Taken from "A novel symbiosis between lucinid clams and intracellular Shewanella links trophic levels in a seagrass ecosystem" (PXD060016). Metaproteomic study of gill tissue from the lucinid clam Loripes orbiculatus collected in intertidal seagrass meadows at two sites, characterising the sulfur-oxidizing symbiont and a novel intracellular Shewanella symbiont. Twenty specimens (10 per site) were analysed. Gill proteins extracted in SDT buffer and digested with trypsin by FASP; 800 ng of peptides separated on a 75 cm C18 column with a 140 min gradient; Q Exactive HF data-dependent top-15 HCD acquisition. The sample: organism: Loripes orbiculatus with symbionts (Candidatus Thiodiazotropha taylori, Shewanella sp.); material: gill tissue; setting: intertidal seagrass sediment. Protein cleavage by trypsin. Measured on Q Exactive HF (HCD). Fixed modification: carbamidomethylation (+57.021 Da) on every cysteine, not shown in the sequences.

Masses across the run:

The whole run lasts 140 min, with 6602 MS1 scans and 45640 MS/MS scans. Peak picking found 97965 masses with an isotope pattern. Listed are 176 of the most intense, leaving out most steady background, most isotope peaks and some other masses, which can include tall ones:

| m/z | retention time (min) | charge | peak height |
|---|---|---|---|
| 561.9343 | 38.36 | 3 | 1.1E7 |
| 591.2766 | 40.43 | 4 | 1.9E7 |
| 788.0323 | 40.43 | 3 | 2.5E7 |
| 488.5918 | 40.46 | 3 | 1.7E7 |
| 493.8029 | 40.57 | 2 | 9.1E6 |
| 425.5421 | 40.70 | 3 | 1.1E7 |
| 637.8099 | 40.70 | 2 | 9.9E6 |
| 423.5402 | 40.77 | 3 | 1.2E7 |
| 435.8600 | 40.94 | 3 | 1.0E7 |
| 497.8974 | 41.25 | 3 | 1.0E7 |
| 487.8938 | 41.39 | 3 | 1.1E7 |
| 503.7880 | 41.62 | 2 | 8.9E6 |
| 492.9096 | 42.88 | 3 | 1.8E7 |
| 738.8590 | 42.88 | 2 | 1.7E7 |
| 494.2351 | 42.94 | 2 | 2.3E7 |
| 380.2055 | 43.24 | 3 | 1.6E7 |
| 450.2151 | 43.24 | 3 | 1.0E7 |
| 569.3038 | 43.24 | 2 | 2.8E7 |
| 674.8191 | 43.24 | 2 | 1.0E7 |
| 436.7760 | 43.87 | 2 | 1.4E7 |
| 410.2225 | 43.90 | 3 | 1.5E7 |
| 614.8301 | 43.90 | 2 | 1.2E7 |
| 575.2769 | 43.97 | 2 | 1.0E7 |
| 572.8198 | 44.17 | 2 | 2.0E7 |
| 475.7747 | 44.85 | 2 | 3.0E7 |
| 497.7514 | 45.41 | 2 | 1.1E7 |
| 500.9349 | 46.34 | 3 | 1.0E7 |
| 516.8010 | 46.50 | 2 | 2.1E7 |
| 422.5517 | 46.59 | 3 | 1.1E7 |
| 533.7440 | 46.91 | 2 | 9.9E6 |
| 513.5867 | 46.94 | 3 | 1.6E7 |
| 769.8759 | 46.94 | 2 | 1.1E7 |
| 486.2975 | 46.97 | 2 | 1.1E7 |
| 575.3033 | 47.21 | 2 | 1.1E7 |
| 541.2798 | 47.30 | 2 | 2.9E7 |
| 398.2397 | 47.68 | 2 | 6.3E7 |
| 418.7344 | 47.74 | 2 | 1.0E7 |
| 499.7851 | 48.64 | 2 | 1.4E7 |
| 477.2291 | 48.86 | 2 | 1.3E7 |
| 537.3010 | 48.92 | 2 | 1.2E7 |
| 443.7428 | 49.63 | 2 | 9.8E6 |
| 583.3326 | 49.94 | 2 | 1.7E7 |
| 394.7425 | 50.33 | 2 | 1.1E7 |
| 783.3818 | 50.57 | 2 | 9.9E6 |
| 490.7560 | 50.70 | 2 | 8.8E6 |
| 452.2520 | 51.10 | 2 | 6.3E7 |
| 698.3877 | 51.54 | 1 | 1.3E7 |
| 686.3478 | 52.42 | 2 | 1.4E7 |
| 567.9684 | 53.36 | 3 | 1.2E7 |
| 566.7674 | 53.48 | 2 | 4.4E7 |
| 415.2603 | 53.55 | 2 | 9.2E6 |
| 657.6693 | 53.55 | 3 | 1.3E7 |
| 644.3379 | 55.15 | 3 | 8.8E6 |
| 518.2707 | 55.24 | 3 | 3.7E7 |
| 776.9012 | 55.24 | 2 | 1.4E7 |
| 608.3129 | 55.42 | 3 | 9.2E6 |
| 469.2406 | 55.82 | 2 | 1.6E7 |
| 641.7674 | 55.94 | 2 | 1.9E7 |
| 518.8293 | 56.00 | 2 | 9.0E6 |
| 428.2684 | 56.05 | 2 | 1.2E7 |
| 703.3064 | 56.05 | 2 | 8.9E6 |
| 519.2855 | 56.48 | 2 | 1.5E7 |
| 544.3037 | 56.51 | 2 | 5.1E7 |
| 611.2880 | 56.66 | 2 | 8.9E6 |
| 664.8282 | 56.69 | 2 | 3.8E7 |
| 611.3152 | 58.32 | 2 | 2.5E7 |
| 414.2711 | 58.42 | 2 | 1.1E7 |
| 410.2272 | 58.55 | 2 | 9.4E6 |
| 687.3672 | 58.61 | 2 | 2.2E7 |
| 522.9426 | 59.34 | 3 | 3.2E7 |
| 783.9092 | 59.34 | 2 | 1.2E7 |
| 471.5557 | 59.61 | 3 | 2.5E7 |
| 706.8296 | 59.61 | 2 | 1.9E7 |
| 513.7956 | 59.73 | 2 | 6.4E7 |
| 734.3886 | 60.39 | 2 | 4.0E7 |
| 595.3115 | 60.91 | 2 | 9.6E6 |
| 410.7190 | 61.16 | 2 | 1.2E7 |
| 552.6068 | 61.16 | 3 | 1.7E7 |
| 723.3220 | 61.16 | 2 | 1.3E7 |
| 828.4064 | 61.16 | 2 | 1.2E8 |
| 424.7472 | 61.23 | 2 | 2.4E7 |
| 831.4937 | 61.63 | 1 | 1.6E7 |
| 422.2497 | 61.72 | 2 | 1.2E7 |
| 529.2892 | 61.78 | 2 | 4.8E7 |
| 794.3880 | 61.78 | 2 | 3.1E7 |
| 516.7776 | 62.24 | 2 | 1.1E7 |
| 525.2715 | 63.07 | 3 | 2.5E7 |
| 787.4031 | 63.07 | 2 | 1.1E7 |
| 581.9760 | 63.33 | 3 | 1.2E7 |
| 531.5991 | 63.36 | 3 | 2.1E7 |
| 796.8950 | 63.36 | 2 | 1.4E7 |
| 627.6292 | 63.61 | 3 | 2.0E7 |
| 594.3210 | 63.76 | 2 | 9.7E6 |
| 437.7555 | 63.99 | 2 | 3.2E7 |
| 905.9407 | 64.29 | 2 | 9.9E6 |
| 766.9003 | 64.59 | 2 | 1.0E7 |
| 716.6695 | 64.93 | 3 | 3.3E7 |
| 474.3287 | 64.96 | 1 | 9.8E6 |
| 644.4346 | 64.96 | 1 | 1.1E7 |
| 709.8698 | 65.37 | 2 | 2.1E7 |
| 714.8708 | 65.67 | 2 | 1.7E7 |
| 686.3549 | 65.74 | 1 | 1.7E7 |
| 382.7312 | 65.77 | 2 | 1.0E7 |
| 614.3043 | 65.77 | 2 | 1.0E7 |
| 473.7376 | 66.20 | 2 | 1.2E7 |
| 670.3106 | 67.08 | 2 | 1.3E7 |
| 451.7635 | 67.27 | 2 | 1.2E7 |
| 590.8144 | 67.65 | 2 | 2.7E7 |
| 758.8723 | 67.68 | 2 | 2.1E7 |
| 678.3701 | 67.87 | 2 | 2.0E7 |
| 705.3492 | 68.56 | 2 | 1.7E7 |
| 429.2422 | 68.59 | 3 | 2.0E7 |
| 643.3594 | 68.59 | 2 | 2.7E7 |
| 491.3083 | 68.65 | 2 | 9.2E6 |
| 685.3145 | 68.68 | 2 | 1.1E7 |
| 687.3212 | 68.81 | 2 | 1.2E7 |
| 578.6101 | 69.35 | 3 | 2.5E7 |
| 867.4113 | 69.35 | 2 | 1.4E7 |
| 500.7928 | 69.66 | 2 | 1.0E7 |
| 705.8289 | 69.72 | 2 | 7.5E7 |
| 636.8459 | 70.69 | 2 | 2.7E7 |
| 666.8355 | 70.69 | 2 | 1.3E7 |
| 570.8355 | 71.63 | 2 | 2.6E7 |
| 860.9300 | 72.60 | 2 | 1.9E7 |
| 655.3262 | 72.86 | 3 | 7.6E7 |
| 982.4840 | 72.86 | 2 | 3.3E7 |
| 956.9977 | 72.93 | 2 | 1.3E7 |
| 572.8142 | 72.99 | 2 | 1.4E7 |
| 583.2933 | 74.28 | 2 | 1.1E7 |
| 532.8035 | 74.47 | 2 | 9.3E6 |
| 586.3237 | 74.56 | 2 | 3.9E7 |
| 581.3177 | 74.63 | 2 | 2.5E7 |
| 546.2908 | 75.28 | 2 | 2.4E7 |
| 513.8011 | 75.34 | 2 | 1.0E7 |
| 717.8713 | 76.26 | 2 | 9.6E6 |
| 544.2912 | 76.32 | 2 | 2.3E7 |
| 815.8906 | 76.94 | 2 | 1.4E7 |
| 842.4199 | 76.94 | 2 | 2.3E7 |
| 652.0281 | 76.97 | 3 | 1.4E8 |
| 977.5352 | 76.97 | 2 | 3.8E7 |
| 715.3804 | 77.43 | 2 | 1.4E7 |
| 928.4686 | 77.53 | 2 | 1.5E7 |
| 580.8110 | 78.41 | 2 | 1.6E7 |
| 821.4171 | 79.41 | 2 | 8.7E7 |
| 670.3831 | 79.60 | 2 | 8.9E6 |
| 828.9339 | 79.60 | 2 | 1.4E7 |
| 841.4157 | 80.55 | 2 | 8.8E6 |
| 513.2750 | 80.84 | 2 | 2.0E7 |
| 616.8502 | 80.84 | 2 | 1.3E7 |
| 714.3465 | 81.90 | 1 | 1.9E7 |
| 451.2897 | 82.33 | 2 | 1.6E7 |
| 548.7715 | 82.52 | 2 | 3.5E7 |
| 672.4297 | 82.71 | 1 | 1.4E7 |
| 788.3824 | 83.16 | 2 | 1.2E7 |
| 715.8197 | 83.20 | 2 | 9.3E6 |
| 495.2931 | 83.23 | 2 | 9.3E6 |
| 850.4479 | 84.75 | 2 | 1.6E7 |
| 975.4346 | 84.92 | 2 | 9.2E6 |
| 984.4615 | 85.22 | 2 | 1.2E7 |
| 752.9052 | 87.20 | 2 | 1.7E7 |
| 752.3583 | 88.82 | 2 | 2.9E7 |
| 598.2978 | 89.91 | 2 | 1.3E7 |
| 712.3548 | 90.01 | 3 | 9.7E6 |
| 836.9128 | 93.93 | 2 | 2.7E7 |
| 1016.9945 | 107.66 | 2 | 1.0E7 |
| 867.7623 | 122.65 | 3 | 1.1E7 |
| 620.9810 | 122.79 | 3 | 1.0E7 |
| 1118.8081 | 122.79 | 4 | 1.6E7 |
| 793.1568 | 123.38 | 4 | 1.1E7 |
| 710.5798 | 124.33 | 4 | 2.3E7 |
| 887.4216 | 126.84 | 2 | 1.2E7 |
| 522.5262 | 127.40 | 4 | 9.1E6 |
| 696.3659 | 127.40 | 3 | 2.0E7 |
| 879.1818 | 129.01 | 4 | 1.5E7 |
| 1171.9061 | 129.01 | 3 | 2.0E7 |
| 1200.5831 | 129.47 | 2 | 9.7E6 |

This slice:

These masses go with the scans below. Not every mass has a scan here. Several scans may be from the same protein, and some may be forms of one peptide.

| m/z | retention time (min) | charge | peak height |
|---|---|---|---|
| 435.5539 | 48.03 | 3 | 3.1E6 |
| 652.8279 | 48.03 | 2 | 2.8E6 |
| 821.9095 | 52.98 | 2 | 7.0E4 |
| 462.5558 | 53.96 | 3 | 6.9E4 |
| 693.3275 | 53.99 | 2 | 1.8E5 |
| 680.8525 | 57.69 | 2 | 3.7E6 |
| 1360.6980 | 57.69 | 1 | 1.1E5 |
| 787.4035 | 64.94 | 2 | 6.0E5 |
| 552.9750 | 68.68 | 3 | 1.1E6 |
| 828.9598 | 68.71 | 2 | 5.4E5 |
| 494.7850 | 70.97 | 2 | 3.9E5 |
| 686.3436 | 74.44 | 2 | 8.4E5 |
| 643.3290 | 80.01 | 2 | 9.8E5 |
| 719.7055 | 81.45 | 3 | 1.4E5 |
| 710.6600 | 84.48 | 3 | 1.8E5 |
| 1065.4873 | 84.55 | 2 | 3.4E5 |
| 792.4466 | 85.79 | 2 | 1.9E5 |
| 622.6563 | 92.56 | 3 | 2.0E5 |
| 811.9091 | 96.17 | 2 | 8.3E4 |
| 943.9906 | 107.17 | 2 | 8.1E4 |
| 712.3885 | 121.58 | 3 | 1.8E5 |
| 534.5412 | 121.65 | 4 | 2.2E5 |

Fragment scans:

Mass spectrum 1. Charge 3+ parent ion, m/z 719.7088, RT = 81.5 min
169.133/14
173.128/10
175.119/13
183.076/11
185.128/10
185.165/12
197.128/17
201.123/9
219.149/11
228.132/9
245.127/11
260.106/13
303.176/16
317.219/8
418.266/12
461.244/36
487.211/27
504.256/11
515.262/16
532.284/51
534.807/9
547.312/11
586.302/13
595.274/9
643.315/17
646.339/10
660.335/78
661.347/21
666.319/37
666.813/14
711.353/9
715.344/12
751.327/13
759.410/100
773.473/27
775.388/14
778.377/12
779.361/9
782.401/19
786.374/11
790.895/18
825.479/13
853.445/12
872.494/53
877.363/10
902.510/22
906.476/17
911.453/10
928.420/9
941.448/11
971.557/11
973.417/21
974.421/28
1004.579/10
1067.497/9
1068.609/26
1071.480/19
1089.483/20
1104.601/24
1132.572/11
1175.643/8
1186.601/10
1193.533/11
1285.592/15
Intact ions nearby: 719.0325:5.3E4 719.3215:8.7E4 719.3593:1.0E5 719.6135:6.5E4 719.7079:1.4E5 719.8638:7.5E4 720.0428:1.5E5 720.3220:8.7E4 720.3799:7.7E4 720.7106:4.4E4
Top candidate: AIMQAAEATDSPVIVQASAGAR (highly likely, 90%)
Source protein: Fructose-1,6-bisphosphate aldolase (fda, A0A2T3H6L2, Shewanella algae)
Peak labels:
  759.410 y8
  660.335 y7
  872.494 y9
  532.284 y6
  461.244 y5
  1068.609 y11
  1089.483 b11
  1071.480 b11-H2O
  197.128 internal-PV
  643.315 y7-NH3
  303.176 y3
  515.262 b5
  1285.592 b13
  169.133 internal-PV-CO
  586.302 b6
  260.106 internal-MQ
  175.119 y1
  715.344 b7
  786.374 b8
  971.557 y10
  185.128 b2
  228.132 internal-VQ
  534.807 y11^2+
Likely co-fragmented peptide: EAPKLEDQAATTEILETGIK/3 at m/z 719.72, with y3 317.219, y4 418.266, y7 773.473, y8 902.510, y11 1175.643

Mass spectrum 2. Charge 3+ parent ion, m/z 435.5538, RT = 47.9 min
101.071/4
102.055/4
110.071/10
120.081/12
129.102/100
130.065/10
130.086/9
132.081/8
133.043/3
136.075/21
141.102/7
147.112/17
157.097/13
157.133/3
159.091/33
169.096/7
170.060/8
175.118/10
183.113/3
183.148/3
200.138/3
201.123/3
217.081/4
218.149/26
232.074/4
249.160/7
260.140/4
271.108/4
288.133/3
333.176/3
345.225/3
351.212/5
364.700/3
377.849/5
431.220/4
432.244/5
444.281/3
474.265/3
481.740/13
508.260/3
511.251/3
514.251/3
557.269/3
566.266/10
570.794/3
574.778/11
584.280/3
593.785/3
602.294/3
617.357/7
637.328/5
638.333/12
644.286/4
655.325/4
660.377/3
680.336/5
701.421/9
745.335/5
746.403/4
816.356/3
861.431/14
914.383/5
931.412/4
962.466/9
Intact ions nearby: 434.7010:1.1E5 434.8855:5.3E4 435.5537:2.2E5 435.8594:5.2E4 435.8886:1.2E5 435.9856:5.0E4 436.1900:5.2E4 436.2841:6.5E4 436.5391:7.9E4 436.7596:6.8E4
Top candidate: GVWTDEGKVDAK (almost certain, 99%)
Source protein: Sulfurtransferase (JAZ07_07335, A0A9E4P720, Candidatus Thiodiazotropha)
Peak labels:
  129.102 a2
  159.091 imm(W)
  218.149 y2
  147.112 y1
  861.431 y8
  481.740 y9^2+
  157.097 b2
  574.778 y10^2+
  566.266 y10-NH3^2+
  962.466 y9
  130.086 y1-NH3
  617.357 y6
  432.244 y4
  260.140 internal-WT-CO
  746.403 y7
  431.220 y8^2+
  102.055 imm(E)
  217.081 internal-TD
  288.133 internal-WT
  201.123 y2-NH3
  200.138 y2-H2O
  364.700 y7-H2O^2+
  333.176 y3

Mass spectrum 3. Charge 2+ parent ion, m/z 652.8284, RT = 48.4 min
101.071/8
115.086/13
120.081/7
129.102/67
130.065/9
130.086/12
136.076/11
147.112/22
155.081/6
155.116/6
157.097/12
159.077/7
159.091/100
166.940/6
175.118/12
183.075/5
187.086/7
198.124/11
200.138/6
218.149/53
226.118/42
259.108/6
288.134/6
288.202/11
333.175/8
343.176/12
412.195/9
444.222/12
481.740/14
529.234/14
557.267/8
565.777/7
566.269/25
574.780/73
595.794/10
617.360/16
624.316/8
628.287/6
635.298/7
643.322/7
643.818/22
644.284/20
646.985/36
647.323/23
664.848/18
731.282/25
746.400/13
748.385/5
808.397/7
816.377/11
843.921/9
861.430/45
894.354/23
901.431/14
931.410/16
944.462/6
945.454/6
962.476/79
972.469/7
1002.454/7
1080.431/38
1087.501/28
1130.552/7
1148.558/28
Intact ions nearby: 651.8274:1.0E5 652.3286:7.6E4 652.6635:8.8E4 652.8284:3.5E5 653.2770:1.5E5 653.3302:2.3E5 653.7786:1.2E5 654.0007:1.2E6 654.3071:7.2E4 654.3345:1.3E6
Same neutral mass as scan 2, in a different charge state. The peaks in common include that scan's y2, y3, y6, y7, y8, y9, y9^2+ and y10^2+.
Top candidate: GVWTDEGKVDAK (almost certain, 99%)
Source protein: Sulfurtransferase (JAZ07_07335, A0A9E4P720, Candidatus Thiodiazotropha)
Peak labels:
  159.091 imm(W)
  962.476 y9
  574.780 y10^2+
  129.102 a2
  218.149 y2
  861.430 y8
  1148.558 y10
  1087.501 b10
  566.269 y10-NH3^2+
  147.112 y1
  643.818 p-H2O^2+
  617.360 y6
  481.740 y9^2+
  746.400 y7
  444.222 b4
  343.176 b3
  157.097 b2
  130.086 y1-NH3
  333.175 y3
  624.316 y11^2+
  1130.552 y10-H2O
  565.777 y10-H2O^2+
  972.469 b9
  288.134 internal-WT
  944.462 y9-H2O
  200.138 y2-H2O
  945.454 y9-NH3

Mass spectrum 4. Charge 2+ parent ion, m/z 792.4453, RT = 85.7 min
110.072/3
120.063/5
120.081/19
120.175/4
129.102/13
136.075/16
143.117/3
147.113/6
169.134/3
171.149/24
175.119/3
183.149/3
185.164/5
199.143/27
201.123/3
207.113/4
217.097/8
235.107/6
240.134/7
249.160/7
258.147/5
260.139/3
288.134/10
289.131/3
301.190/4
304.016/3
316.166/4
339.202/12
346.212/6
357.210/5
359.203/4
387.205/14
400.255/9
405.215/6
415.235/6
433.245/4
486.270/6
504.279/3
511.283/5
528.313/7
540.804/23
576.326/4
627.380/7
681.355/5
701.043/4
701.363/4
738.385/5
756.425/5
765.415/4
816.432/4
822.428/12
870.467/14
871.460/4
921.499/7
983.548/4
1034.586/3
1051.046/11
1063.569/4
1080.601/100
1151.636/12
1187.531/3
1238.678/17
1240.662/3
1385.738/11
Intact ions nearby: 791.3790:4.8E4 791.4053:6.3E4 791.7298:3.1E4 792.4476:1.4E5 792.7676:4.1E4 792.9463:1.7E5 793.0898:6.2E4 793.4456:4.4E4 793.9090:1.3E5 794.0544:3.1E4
Top candidate: VVFSAPLNEVQGPVK (almost certain, 99%)
Source protein: Peptidyl-prolyl cis-trans isomerase C (ppiC, A0A5N5TQH9, Shewanella algae)
Peak labels:
  1080.601 y10
  199.143 b2
  171.149 a2
  540.804 y10^2+
  120.081 imm(F)
  1238.678 y12
  870.467 y8
  129.102 y1-H2O
  1151.636 y11
  1385.738 y13
  400.255 y4
  217.097 internal-FS-H2O
  627.380 y6
  528.313 y5
  147.113 y1
  415.235 b4-H2O
  235.107 internal-FS
  486.270 b5-H2O
  346.212 b3
  405.215 internal-VFSA
  756.425 y7
  511.283 y5-NH3
  681.355 internal-PLNEVQ
  576.326 y11^2+
  207.113 internal-FS-CO
  983.548 y9
  1063.569 y10-NH3
  433.245 b4
  504.279 b5

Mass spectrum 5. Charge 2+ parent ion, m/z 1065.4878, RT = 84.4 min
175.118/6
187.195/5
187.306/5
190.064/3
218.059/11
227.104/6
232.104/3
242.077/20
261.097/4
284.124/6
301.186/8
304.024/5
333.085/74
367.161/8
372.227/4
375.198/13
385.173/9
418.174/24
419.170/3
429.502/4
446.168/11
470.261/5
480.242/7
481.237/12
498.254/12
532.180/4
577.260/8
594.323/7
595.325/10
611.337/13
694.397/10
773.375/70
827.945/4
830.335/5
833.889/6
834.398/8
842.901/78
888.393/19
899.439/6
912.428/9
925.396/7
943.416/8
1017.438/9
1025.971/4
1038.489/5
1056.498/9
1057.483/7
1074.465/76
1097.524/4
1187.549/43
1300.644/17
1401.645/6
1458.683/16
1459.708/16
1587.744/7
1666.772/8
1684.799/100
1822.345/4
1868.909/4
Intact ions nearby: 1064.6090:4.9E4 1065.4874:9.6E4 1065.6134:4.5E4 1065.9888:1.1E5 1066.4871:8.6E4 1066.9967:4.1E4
Top candidate: GCDIPEGTIIGEDPVSDAER (almost certain, 99%)
Source protein: Glucose-1-phosphate adenylyltransferase (glgC, A0A9E4TAJ4, Candidatus Thiodiazotropha)
Peak labels:
  1684.799 y16
  842.901 y16^2+
  1074.465 y10
  333.085 b3
  773.375 y7
  1187.549 y11
  418.174 a4
  1300.644 y12
  375.198 y3
  611.337 internal-PEGTII
  498.254 internal-PEGTI
  446.168 b4
  218.059 b2
  385.173 internal-PEGT
  1056.498 b10
  1017.438 y9
  1666.772 y16-H2O
  834.398 y16-H2O^2+ iso1
  943.416 b9
  577.260 y5
  925.396 b9-H2O
  1587.744 y15
  175.118 y1
  227.104 internal-PE
  899.439 y17^2+
  833.889 y16-H2O^2+
  284.124 internal-PEG
  1038.489 b10-H2O
  830.335 b8
  190.064 a2

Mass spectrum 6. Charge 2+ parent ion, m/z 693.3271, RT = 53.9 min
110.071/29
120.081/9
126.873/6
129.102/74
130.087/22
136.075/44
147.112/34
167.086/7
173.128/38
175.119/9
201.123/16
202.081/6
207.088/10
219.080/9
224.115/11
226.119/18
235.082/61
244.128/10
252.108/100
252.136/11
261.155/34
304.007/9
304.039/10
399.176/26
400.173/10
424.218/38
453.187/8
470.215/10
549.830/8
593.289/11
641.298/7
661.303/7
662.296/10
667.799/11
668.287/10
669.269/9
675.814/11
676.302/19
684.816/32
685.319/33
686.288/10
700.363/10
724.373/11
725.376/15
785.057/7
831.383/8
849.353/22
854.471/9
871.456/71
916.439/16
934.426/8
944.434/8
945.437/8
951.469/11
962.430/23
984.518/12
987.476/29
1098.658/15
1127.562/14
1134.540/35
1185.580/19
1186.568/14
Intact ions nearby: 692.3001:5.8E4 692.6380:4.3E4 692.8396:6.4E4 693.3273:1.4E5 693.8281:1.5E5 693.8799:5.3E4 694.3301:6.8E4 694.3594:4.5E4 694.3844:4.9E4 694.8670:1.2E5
Top candidate: NHFASEYIYNK (almost certain, 99%)
Source protein: Aldehyde-alcohol dehydrogenase (D7032_11065, A0A7T8IPX4, Shewanella algae)
Peak labels:
  252.108 b2
  129.102 y1-H2O
  235.082 b2-NH3
  136.075 imm(Y)
  424.218 y3
  1134.540 y9
  147.112 y1
  261.155 y2
  685.319 p-NH3^2+ iso1
  684.816 p-NH3^2+
  110.071 imm(H)
  987.476 y8
  399.176 b3
  962.430 b8
  849.353 b7
  130.087 y1-NH3
  916.439 y7
  224.115 a2
  686.288 b6
  244.128 y2-NH3
  700.363 y5
  470.215 b4
  120.081 imm(F)
  453.187 b4-NH3

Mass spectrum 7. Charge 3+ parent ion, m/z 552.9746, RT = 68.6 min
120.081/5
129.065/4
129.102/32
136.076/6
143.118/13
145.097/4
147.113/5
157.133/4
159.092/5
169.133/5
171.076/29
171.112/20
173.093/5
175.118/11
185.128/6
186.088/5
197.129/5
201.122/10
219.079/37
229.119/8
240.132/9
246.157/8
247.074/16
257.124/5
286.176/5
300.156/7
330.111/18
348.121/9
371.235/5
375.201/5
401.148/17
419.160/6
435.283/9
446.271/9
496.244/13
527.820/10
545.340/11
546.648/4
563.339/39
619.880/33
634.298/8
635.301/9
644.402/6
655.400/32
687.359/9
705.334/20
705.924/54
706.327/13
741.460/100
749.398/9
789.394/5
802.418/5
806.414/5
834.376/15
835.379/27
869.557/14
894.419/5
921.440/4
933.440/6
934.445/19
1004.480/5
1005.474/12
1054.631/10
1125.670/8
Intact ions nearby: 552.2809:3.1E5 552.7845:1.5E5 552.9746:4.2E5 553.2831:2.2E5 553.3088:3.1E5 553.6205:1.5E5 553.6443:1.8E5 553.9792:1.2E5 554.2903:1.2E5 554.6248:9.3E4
Top candidate: DMTAIAGQKPVVTVAR (almost certain, 99%)
Source protein: Large ribosomal subunit protein uL5 (rplE, A0A073KYG0, Shewanella xiamenensis)
Peak labels:
  741.460 y7
  705.924 y14^2+
  563.339 y11^2+
  219.079 a2
  619.880 y12^2+
  655.400 y13^2+
  330.111 b3-H2O
  401.148 b4-H2O
  247.074 b2
  869.557 y8
  545.340 y5
  175.118 y1
  527.820 y10^2+
  201.122 internal-VT
  1054.631 y10
  435.283 y8^2+
  446.271 y4
  348.121 b3
  1125.670 y11
  246.157 y2
  419.160 b4
  185.128 internal-AI
  644.402 y6
  173.093 internal-TA
  371.235 y7^2+
  257.124 internal-AGQ
  197.129 internal-PV
  186.088 internal-GQ
  169.133 internal-PV-CO
  286.176 internal-TAI
  157.133 internal-AI-CO
  145.097 internal-TA-CO
  129.065 internal-AG
Likely co-fragmented peptide: VAVEACVEAR/2 at m/z 552.28, with b2 171.112, y5 634.298, y6 705.334, y7 834.376, y8 933.440, y9 1004.480

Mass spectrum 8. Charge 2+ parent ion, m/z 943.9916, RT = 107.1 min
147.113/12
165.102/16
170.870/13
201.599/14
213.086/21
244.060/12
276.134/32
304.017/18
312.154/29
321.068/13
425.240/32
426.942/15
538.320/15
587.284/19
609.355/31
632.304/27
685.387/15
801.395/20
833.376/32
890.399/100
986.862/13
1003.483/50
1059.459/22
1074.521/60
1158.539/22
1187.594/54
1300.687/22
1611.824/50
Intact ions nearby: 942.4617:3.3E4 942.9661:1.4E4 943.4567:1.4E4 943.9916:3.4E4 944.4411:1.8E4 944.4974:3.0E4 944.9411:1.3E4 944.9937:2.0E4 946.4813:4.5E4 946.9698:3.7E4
Top candidate: FQPDVIIALGGGSPMDAAK (almost certain, 99%)
Source protein: Aldehyde-alcohol dehydrogenase (D7032_11065, A0A7T8IPX4, Shewanella algae)
Peak labels:
  890.399 y10
  1074.521 y12
  1187.594 y13
  1611.824 y17
  1003.483 y11
  425.240 internal-PDVI
  276.134 b2
  833.376 y9
  609.355 internal-PDVIIA
  312.154 internal-PDV
  632.304 y6
  1300.687 y14
  213.086 internal-PD
  587.284 b5
  538.320 internal-PDVII
  147.113 y1

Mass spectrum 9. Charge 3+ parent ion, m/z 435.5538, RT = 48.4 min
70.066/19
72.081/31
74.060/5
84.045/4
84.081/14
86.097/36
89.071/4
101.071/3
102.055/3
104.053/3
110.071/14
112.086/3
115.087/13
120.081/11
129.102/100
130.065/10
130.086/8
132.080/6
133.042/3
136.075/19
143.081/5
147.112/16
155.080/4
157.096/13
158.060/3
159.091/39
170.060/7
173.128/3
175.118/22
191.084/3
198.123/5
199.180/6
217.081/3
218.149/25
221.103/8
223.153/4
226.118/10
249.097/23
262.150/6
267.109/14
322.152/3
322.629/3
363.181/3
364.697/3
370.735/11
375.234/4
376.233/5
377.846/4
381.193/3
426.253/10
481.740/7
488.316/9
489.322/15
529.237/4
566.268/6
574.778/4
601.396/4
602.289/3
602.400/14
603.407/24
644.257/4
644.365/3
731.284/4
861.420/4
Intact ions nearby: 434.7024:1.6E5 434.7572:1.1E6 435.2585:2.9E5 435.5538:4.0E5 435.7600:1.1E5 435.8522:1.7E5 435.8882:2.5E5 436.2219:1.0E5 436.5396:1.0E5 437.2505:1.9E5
The same precursor as scan 2 and at about the same time. The peaks in common include that scan's b2, y1, y2, y8, y9^2+ and y10^2+.
Top candidate: GVWTDEGKVDAK (highly likely, 90%)
Source protein: Sulfurtransferase (JAZ07_07335, A0A9E4P720, Candidatus Thiodiazotropha)
Peak labels:
  129.102 a2
  159.091 imm(W)
  72.081 imm(V)
  218.149 y2
  147.112 y1
  84.081 imm(K-NH3)
  157.096 b2
  130.086 y1-NH3
  481.740 y9^2+
  566.268 y10-NH3^2+
  74.060 y1^2+
  861.420 y8
  574.778 y10^2+
  84.045 imm(E-H2O)
  102.055 imm(E)
  364.697 y7-H2O^2+

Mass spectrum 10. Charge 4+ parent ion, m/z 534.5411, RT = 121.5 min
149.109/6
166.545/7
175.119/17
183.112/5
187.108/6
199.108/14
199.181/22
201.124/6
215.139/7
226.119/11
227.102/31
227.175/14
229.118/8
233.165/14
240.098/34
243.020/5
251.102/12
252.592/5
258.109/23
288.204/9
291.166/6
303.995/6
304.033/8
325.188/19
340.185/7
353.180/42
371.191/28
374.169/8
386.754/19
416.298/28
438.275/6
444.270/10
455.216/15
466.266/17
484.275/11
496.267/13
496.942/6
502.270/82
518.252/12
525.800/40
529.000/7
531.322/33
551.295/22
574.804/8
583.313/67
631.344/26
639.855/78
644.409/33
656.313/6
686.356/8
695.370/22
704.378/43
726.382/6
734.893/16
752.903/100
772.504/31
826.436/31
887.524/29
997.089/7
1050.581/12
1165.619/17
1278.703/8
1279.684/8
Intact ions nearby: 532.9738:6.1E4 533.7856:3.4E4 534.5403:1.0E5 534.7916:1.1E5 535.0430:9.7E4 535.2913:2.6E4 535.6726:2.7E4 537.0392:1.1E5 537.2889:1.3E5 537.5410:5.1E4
Top candidate: EQIIFPEIDYDKIDKIR (almost certain, 99%)
Source protein: Large ribosomal subunit protein uL5 (rplE, A0A073KYG0, Shewanella xiamenensis)
Peak labels:
  752.903 y12^2+
  502.270 y12^3+
  639.855 y10^2+
  583.313 y9^2+
  704.378 y11^2+
  353.180 b3-H2O
  525.800 y8^2+
  240.098 b2-H2O
  531.322 y4
  644.409 y5
  227.102 internal-PE
  772.504 y6
  826.436 y13^2+
  887.524 y7
  371.191 b3
  416.298 y3
  631.344 b5
  258.109 b2
  199.181 internal-II-CO
  695.370 y11-H2O^2+
  551.295 y13^3+
  386.754 y6^2+
  175.119 y1
  1165.619 y9
  466.266 b4-H2O
  455.216 internal-PEID
  227.175 internal-II
  199.108 internal-PE-CO
  484.275 b4
  444.270 y7^2+
  288.204 y2
  229.118 internal-ID
  374.169 internal-FPE
  574.804 y9-NH3^2+
  1278.703 y10
  340.185 internal-PEI
  201.124 internal-ID-CO

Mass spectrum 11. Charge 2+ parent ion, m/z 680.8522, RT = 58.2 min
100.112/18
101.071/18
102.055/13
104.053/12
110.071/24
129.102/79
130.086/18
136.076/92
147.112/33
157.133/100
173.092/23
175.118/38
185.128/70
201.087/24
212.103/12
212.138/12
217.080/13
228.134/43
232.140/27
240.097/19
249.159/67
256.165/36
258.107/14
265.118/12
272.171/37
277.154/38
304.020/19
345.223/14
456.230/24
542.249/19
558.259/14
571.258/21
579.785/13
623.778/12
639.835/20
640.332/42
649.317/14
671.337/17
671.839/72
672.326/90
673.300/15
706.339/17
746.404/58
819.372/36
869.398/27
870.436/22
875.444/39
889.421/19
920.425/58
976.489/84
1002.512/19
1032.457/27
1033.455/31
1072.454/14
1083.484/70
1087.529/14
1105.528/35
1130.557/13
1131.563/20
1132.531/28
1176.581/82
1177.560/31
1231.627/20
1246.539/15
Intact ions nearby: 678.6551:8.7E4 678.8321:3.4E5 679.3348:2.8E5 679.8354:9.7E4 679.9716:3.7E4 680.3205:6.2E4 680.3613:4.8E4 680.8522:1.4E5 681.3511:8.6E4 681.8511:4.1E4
Top candidate: AIAETEGVNLSEK (almost certain, 99%)
Source protein: Sulfurtransferase (JAZ07_07335, A0A9E4P720, Candidatus Thiodiazotropha)
Peak labels:
  157.133 a2
  672.326 b7
  976.489 y9
  1176.581 y11
  129.102 y1-H2O
  671.839 p-H2O^2+
  185.128 b2
  746.404 y7
  875.444 y8
  256.165 b3
  1105.528 y10
  147.112 y1
  130.086 y1-NH3
  1087.529 y10-H2O
  579.785 y11-H2O^2+
  102.055 imm(E)

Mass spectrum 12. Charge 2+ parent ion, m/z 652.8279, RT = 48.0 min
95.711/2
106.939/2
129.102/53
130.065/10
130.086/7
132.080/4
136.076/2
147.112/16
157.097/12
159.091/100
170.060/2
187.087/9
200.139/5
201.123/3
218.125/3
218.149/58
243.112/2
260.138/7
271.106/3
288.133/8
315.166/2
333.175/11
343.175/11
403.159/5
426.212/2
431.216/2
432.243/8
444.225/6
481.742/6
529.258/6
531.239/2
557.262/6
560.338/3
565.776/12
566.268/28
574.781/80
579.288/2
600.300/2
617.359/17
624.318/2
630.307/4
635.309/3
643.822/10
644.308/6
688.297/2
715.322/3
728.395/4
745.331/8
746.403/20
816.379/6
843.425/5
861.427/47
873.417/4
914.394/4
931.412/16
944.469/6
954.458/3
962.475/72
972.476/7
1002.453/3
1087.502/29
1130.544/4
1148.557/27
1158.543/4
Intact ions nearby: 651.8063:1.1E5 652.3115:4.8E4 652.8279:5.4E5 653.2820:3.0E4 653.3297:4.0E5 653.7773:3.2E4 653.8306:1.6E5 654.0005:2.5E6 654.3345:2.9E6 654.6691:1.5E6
The same precursor as scan 3 and at about the same time. The peaks in common include that scan's y6, y7, y8, y9, y9^2+, y10, y10^2+ and y11^2+.
Top candidate: GVWTDEGKVDAK (almost certain, 99%)
Source protein: Sulfurtransferase (JAZ07_07335, A0A9E4P720, Candidatus Thiodiazotropha)
Peak labels:
  159.091 imm(W)
  574.781 y10^2+
  962.475 y9
  218.149 y2
  129.102 a2
  861.427 y8
  1087.502 b10
  566.268 y10-NH3^2+
  1148.557 y10
  746.403 y7
  617.359 y6
  147.112 y1
  157.097 b2
  565.776 y10-H2O^2+
  333.175 y3
  343.175 b3
  643.822 p-H2O^2+
  432.243 y4
  288.133 internal-WT
  260.138 internal-WT-CO
  130.086 y1-NH3
  972.476 b9
  644.308 p-NH3^2+
  481.742 y9^2+
  444.225 b4
  944.469 y9-H2O
  200.139 y2-H2O
  843.425 y8-H2O
  403.159 internal-WTD
  1130.544 y10-H2O
  728.395 y7-H2O
  1158.543 b11
  560.338 y5
  201.123 y2-NH3
  954.458 b9-H2O
  624.318 y11^2+
  426.212 b4-H2O
  688.297 b6
  431.216 y8^2+
  315.166 y3-H2O

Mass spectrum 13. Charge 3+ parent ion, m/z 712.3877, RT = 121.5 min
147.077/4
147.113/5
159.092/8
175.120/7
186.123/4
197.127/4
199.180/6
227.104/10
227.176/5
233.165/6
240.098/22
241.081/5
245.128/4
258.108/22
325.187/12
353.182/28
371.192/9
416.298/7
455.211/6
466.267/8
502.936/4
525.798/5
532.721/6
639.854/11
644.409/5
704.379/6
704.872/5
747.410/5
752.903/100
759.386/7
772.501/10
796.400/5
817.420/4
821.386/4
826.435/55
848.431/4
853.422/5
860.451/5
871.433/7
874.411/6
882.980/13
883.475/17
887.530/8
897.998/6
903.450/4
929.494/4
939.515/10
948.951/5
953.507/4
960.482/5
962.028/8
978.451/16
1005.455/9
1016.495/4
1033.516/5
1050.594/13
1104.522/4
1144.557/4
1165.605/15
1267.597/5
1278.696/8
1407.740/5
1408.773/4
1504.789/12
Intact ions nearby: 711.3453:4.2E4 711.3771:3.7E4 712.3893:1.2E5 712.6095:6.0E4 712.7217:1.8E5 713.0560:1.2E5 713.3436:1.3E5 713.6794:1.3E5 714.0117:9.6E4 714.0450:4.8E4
The same neutral mass as scan 10, at another charge and at about the same time. Shared peaks include scan 10's y7, y8^2+, y9, y10, y10^2+, y11^2+, y12^2+ and y13^2+.
Top candidate: EQIIFPEIDYDKIDKIR (almost certain, 99%)
Source protein: Large ribosomal subunit protein uL5 (rplE, A0A073KYG0, Shewanella xiamenensis)
Peak labels:
  752.903 y12^2+
  826.435 y13^2+
  353.182 b3-H2O
  240.098 b2-H2O
  258.108 b2
  883.475 y14^2+ iso1
  1165.605 y9
  882.980 y14^2+
  1050.594 y8
  1504.789 y12
  639.854 y10^2+
  939.515 y15^2+
  227.104 internal-PE
  772.501 y6
  371.192 b3
  466.267 b4-H2O
  887.530 y7
  1278.696 y10
  416.298 y3
  175.120 y1
  704.379 y11^2+
  199.180 internal-II-CO
  455.211 internal-PEID
  1407.740 y11
  525.798 y8^2+
  241.081 b2-NH3
  227.176 internal-II
  644.409 y5
  953.507 b8-NH3
  245.128 internal-FP
  817.420 y13-H2O^2+

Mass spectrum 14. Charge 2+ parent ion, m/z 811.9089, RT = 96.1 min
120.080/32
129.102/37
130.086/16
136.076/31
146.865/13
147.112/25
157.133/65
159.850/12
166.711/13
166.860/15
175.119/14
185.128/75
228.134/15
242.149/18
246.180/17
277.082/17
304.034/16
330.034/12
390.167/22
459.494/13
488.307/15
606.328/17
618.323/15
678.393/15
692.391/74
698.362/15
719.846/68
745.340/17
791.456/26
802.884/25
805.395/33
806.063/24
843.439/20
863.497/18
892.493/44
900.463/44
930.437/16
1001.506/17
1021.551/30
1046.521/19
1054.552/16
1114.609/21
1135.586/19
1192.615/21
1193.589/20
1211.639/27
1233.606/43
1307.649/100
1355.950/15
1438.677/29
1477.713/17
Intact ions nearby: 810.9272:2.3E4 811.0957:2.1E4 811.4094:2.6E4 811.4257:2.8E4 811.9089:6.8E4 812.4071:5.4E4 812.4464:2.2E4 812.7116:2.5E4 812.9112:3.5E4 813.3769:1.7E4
Top candidate: ALMDGNETVGFELVK (almost certain, 99%)
Peak labels:
  1307.649 y12
  185.128 b2
  692.391 y6
  719.846 y13^2+
  157.133 a2
  129.102 y1-H2O
  120.080 imm(F)
  1021.551 y9
  1438.677 y13
  791.456 y7
  147.112 y1
  1192.615 y11
  1135.586 y10
  246.180 y2
  130.086 y1-NH3
  488.307 y4

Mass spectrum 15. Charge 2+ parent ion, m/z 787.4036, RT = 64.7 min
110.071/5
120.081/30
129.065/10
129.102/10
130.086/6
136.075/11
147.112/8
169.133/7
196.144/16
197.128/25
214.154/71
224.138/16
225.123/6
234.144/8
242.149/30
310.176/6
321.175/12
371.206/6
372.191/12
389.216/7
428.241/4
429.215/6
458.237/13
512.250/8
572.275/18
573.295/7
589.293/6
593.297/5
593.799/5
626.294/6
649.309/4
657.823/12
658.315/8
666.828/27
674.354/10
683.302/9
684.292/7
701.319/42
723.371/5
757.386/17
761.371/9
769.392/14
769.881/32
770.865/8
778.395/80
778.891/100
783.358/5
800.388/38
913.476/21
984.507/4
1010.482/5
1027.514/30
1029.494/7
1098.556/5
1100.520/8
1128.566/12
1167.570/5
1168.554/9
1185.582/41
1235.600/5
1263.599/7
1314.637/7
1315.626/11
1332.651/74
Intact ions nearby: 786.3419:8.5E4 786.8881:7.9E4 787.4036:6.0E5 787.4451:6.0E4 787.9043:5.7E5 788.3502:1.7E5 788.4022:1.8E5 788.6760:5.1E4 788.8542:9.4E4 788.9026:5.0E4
Top candidate: unidentified

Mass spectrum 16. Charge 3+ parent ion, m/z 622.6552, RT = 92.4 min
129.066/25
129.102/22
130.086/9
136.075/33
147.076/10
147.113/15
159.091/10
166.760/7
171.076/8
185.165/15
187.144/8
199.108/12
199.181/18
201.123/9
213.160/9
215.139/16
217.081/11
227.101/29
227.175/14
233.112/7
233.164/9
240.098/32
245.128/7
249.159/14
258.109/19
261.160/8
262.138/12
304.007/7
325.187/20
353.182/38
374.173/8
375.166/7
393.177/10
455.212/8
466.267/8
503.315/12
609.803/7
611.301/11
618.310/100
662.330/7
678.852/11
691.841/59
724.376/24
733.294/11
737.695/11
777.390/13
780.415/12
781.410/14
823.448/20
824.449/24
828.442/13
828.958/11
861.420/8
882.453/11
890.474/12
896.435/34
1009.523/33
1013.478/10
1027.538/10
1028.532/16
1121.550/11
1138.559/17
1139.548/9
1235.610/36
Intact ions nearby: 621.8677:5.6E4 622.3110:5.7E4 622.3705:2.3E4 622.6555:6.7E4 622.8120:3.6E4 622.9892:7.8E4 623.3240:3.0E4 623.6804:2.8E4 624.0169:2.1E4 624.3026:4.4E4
Compared with scan 10, this peptide measures about 269.19 Da lighter. The peaks in common include scan 10's b2. Moved by the same mass: that scan's y3 to 147.113 (y1 here), y4 to 262.138 (y2 here), y6 to 503.315 (y4 here), y9 to 896.435 (y7 here), y10 to 1009.523 (y8 here).
Top candidate: EQIIFPEIDYDKIDK (almost certain, 99%)
Source protein: Large ribosomal subunit protein uL5 (rplE, A0A073KYG0, Shewanella xiamenensis)
Peak labels:
  618.310 y10^2+
  691.841 y11^2+
  353.182 b3-H2O
  1235.610 y10
  896.435 y7
  136.075 imm(Y)
  1009.523 y8
  240.098 b2-H2O
  227.101 internal-PE
  129.102 y1-H2O
  258.109 b2
  199.181 internal-II-CO
  1138.559 y9
  147.113 y1
  227.175 internal-II
  781.410 y6
  199.108 internal-PE-CO
  262.138 y2
  503.315 y4
  1121.550 y9-NH3
  233.164 internal-IF-CO
  130.086 y1-NH3
  261.160 internal-IF
  466.267 b4-H2O
  455.212 internal-PEID
  374.173 internal-FPE
  609.803 y10-NH3^2+
  245.128 internal-FP

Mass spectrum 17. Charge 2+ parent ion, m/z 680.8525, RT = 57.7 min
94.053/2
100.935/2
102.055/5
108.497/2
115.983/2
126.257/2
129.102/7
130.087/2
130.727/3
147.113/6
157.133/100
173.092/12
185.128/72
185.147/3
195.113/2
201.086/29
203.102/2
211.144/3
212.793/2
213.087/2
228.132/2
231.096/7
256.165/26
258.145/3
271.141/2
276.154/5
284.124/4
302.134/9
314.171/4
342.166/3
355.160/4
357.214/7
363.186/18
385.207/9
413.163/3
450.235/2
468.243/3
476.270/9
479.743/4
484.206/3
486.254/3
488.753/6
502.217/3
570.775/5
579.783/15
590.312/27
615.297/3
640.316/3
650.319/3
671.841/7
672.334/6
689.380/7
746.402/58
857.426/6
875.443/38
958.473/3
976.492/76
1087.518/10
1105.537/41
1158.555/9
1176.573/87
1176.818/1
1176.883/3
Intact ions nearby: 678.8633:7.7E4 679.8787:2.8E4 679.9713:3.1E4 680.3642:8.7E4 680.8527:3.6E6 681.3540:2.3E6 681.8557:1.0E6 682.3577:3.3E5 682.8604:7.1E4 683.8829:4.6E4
Same precursor as scan 11 and at about the same time. Shared peaks include scan 11's b2, b3, y1, y7, y8, y9, y10 and y11.
Top candidate: AIAETEGVNLSEK (almost certain, 99%)
Source protein: Sulfurtransferase (JAZ07_07335, A0A9E4P720, Candidatus Thiodiazotropha)
Peak labels:
  157.133 a2
  1176.573 y11
  976.492 y9
  185.128 b2
  746.402 y7
  1105.537 y10
  875.443 y8
  201.086 internal-AE
  590.312 y5
  256.165 b3
  363.186 y3
  579.783 y11-H2O^2+
  173.092 internal-AE-CO
  1087.518 y10-H2O
  1158.555 y11-H2O
  302.134 internal-AET
  385.207 b4
  476.270 y4
  689.380 y6
  129.102 y1-H2O
  671.841 p-H2O^2+
  231.096 internal-ET
  357.214 a4
  147.113 y1
  857.426 y8-H2O
  488.753 y9^2+
  672.334 p-NH3^2+
  276.154 y2
  102.055 imm(E)
  284.124 internal-AET-H2O
  314.171 internal-IAE
  479.743 y9-H2O^2+
  615.297 b6
  258.145 y2-H2O
  958.473 y9-H2O
  468.243 b5-H2O
  486.254 b5
  130.087 y1-NH3
  271.141 internal-GVN
  228.132 internal-NL
  213.087 internal-ET-H2O
  203.102 internal-ET-CO

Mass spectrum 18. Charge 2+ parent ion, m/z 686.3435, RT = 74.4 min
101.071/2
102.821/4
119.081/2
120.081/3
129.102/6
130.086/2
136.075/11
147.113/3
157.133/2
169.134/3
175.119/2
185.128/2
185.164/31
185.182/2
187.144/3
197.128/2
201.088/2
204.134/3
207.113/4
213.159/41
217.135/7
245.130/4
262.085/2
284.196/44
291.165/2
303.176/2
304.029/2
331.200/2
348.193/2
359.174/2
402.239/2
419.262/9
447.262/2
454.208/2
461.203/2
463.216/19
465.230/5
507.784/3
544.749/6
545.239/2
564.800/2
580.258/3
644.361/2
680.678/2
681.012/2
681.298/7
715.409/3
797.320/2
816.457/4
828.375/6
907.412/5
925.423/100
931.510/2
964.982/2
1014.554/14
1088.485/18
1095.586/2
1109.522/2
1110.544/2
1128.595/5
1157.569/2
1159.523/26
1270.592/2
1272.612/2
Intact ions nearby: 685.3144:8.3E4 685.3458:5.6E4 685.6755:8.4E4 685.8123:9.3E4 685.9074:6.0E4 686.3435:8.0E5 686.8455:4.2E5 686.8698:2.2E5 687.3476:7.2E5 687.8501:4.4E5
Top candidate: VLAYPFTDSSSGK (almost certain, 99%)
Source protein: Glucose-1-phosphate adenylyltransferase (glgC, A0A9E4TAJ4, Candidatus Thiodiazotropha)
Peak labels:
  925.423 y9
  284.196 b3
  213.159 b2
  185.164 a2
  1159.523 y11
  463.216 y9^2+
  1088.485 y10
  136.075 imm(Y)
  419.262 a4
  681.298 y7
  217.135 internal-PF-CO
  828.375 y8
  129.102 y1-H2O
  544.749 y10^2+
  465.230 y5
  907.412 y9-H2O
  245.130 internal-PF
  120.081 imm(F)
  580.258 y6
  147.113 y1
  204.134 y2
  130.086 y1-NH3
  461.203 internal-PFTD
  454.208 y9-H2O^2+
  185.128 internal-LA
  447.262 b4
  1272.612 y12
  348.193 internal-LAY
  291.165 y3
  157.133 internal-LA-CO

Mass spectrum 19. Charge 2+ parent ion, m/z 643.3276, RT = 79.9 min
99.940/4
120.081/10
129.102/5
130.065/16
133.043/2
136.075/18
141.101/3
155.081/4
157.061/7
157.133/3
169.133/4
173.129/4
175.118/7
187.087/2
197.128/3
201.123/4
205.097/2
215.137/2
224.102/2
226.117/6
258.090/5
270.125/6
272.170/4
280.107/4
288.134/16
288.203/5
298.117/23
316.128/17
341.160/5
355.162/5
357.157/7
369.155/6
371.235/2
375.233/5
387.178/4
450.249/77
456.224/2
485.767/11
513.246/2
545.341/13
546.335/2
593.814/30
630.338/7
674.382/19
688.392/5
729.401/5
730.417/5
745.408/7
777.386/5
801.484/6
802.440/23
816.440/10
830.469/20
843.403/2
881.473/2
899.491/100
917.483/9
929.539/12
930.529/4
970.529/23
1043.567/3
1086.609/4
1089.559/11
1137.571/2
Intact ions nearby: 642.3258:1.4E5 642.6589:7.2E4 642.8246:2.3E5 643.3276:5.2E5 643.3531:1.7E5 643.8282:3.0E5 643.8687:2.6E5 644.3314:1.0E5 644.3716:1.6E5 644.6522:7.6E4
Top candidate: FGYTSVMQVPR as its M+1 isotope (almost certain, 99%)
Source protein: Large ribosomal subunit protein uL5 (rplE, A0A073KYG0, Shewanella xiamenensis)
Peak labels:
  450.249 y8-H2O^2+
  136.075 imm(Y)
  120.081 imm(F)
  816.440 y7
  917.483 y8
  630.338 y5
  175.118 y1
  729.401 y6
  272.170 y2
  456.224 internal-MQVP
  1137.571 y10
  371.235 y3
  205.097 b2
  187.087 b2-H2O

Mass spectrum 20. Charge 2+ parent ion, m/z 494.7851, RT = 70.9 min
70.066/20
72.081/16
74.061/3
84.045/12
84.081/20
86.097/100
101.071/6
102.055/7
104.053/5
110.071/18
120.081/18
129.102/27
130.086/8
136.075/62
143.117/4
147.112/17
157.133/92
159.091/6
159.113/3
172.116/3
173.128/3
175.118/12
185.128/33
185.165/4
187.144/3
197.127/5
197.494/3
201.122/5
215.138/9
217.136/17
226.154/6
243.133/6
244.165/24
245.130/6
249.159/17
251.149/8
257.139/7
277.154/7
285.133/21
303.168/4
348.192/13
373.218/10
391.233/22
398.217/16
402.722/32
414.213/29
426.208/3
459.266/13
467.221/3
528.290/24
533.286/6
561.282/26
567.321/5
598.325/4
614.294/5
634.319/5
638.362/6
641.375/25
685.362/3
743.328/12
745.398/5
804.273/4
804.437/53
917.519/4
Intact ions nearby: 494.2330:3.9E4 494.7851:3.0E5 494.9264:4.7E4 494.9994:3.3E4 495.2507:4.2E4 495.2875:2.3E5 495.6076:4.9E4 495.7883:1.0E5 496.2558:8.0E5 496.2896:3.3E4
Top candidate: ALYIHFPK (almost certain, 99%)
Source protein: Sulfurtransferase (JAZ07_07335, A0A9E4P720, Candidatus Thiodiazotropha)
Peak labels:
  86.097 imm(L/I)
  157.133 a2
  136.075 imm(Y)
  804.437 y6
  185.128 b2
  402.722 y6^2+
  414.213 internal-YIH
  129.102 y1-H2O
  561.282 internal-YIHF
  641.375 y5
  244.165 y2
  528.290 y4
  391.233 y3
  285.133 internal-HF
  84.081 imm(K-NH3)
  70.066 imm(P)
  110.071 imm(H)
  120.081 imm(F)
  249.159 internal-LY-CO
  147.112 y1
  398.217 internal-IHF
  459.266 y7^2+
  348.192 b3
  251.149 internal-IH
  130.086 y1-NH3
  277.154 internal-LY
  257.139 internal-HF-CO
  245.130 internal-FP
  226.154 y2-H2O
  745.398 b6
  917.519 y7
  598.325 b5

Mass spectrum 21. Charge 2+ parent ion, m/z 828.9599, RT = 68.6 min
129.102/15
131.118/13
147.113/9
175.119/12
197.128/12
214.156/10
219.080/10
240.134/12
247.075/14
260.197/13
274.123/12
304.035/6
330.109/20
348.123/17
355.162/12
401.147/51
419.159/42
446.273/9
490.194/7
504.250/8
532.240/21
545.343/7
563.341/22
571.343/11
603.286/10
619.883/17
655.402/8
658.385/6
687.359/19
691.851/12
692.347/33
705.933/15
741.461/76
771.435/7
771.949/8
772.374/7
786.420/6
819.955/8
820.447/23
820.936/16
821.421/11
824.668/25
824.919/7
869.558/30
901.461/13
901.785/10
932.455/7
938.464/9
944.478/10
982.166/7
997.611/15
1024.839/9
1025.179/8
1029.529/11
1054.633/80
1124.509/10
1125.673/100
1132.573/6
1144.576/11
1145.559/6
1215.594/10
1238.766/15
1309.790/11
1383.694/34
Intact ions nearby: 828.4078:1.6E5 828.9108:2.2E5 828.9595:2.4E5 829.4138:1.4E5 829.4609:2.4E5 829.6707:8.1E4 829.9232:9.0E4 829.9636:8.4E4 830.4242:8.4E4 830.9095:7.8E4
Same neutral mass as scan 7, in a different charge state and at about the same time. Recurring here: scan 7's y7, y8, y10, y11, y11^2+, y12^2+, y13^2+ and y14^2+.
Top candidate: DMTAIAGQKPVVTVAR (almost certain, 99%)
Source protein: Large ribosomal subunit protein uL5 (rplE, A0A073KYG0, Shewanella xiamenensis)
Peak labels:
  1125.673 y11
  1054.633 y10
  741.461 y7
  401.147 b4-H2O
  419.159 b4
  869.558 y8
  820.447 p-NH3^2+
  563.341 y11^2+
  532.240 b5
  330.109 b3-H2O
  348.123 b3
  619.883 y12^2+
  705.933 y14^2+
  997.611 y9
  1238.766 y12
  247.075 b2
  197.128 internal-PV
  175.119 y1
  1309.790 y13
  603.286 b6
  219.080 a2
  446.273 y4
  819.955 p-H2O^2+
  504.250 a5
  655.402 y13^2+
  771.435 y15^2+
  545.343 y5

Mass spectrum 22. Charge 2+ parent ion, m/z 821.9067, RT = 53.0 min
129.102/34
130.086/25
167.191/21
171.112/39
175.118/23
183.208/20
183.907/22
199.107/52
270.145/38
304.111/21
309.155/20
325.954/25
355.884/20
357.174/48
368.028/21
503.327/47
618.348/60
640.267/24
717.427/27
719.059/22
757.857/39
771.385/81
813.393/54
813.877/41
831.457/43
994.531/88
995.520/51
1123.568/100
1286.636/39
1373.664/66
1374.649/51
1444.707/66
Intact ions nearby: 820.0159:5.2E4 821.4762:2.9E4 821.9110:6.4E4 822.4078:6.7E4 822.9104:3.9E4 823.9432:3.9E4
Top candidate: TPASYEYNVDVTRK (almost certain, 99%)
Source protein: Fructose-1,6-bisphosphate aldolase (fda, A0A2T3H6L2, Shewanella algae)
Peak labels:
  1123.568 y9
  994.531 y8
  771.385 y13^2+
  1373.664 y11
  1444.707 y12
  618.348 y5
  813.393 p-NH3^2+
  199.107 b2
  357.174 b4
  503.327 y4
  831.457 y7
  171.112 a2
  1286.636 y10
  270.145 b3
  129.102 y1-H2O
  717.427 y6
  130.086 y1-NH3

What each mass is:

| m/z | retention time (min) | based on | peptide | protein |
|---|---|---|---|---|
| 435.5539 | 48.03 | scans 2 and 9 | GVWTDEGKVDAK | Sulfurtransferase (A0A9E4P720) |
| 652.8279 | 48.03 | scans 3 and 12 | GVWTDEGKVDAK | Sulfurtransferase (A0A9E4P720) |
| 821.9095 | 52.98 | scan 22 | TPASYEYNVDVTRK | fda |
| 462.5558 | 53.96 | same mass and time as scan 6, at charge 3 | NHFASEYIYNK | Aldehyde-alcohol dehydrogenase (A0A7T8IPX4) |
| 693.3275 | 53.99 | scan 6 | NHFASEYIYNK | Aldehyde-alcohol dehydrogenase (A0A7T8IPX4) |
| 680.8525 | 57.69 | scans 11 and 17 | AIAETEGVNLSEK | Sulfurtransferase (A0A9E4P720) |
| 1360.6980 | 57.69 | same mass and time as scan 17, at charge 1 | AIAETEGVNLSEK | Sulfurtransferase (A0A9E4P720) |
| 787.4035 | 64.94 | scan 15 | unknown | - |
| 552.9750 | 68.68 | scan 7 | DMTAIAGQKPVVTVAR | rplE |
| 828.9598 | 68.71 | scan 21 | DMTAIAGQKPVVTVAR | rplE |
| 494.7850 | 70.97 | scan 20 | ALYIHFPK | Sulfurtransferase (A0A9E4P720) |
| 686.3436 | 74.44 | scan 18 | VLAYPFTDSSSGK | glgC |
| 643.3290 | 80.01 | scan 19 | FGYTSVMQVPR as its M+1 isotope | rplE |
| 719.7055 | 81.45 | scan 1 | AIMQAAEATDSPVIVQASAGAR | fda |
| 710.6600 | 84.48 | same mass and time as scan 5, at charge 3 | GCDIPEGTIIGEDPVSDAER | glgC |
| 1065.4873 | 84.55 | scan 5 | GCDIPEGTIIGEDPVSDAER | glgC |
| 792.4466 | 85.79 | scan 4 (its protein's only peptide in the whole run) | VVFSAPLNEVQGPVK | ppiC (rests on one peptide) |
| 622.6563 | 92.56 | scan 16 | EQIIFPEIDYDKIDK | rplE |
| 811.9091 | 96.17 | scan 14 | ALMDGNETVGFELVK | - |
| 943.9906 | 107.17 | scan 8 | FQPDVIIALGGGSPMDAAK | Aldehyde-alcohol dehydrogenase (A0A7T8IPX4) |
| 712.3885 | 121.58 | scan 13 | EQIIFPEIDYDKIDKIR | rplE |
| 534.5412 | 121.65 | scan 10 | EQIIFPEIDYDKIDKIR | rplE |

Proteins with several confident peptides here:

- Scans 1 and 22: 2 peptides of Fructose-1,6-bisphosphate aldolase (fda, A0A2T3H6L2, Shewanella algae). These scans cover residues 33-54 and 114-127 of its 355 residues.
- Scans 2, 3, 9, 11, 12, 17 and 20: 3 peptides of Sulfurtransferase (JAZ07_07335, A0A9E4P720, Candidatus Thiodiazotropha). These scans cover residues 31-43 and 74-93 of its 114 residues.
- Scans 5 and 18: 2 peptides of Glucose-1-phosphate adenylyltransferase (glgC, A0A9E4TAJ4, Candidatus Thiodiazotropha). These scans cover residues 104-116 and 233-252 of its 276 residues.
- Scans 6 and 8: 2 peptides of Aldehyde-alcohol dehydrogenase (D7032_11065, A0A7T8IPX4, Shewanella algae). These scans cover residues 69-79 and 533-551 of its 867 residues.
- Scans 7, 10, 13, 16, 19 and 21: 4 peptides of Large ribosomal subunit protein uL5 (rplE, A0A073KYG0, Shewanella xiamenensis). These scans cover residues 20-30, 56-71 and 134-150 of its 179 residues.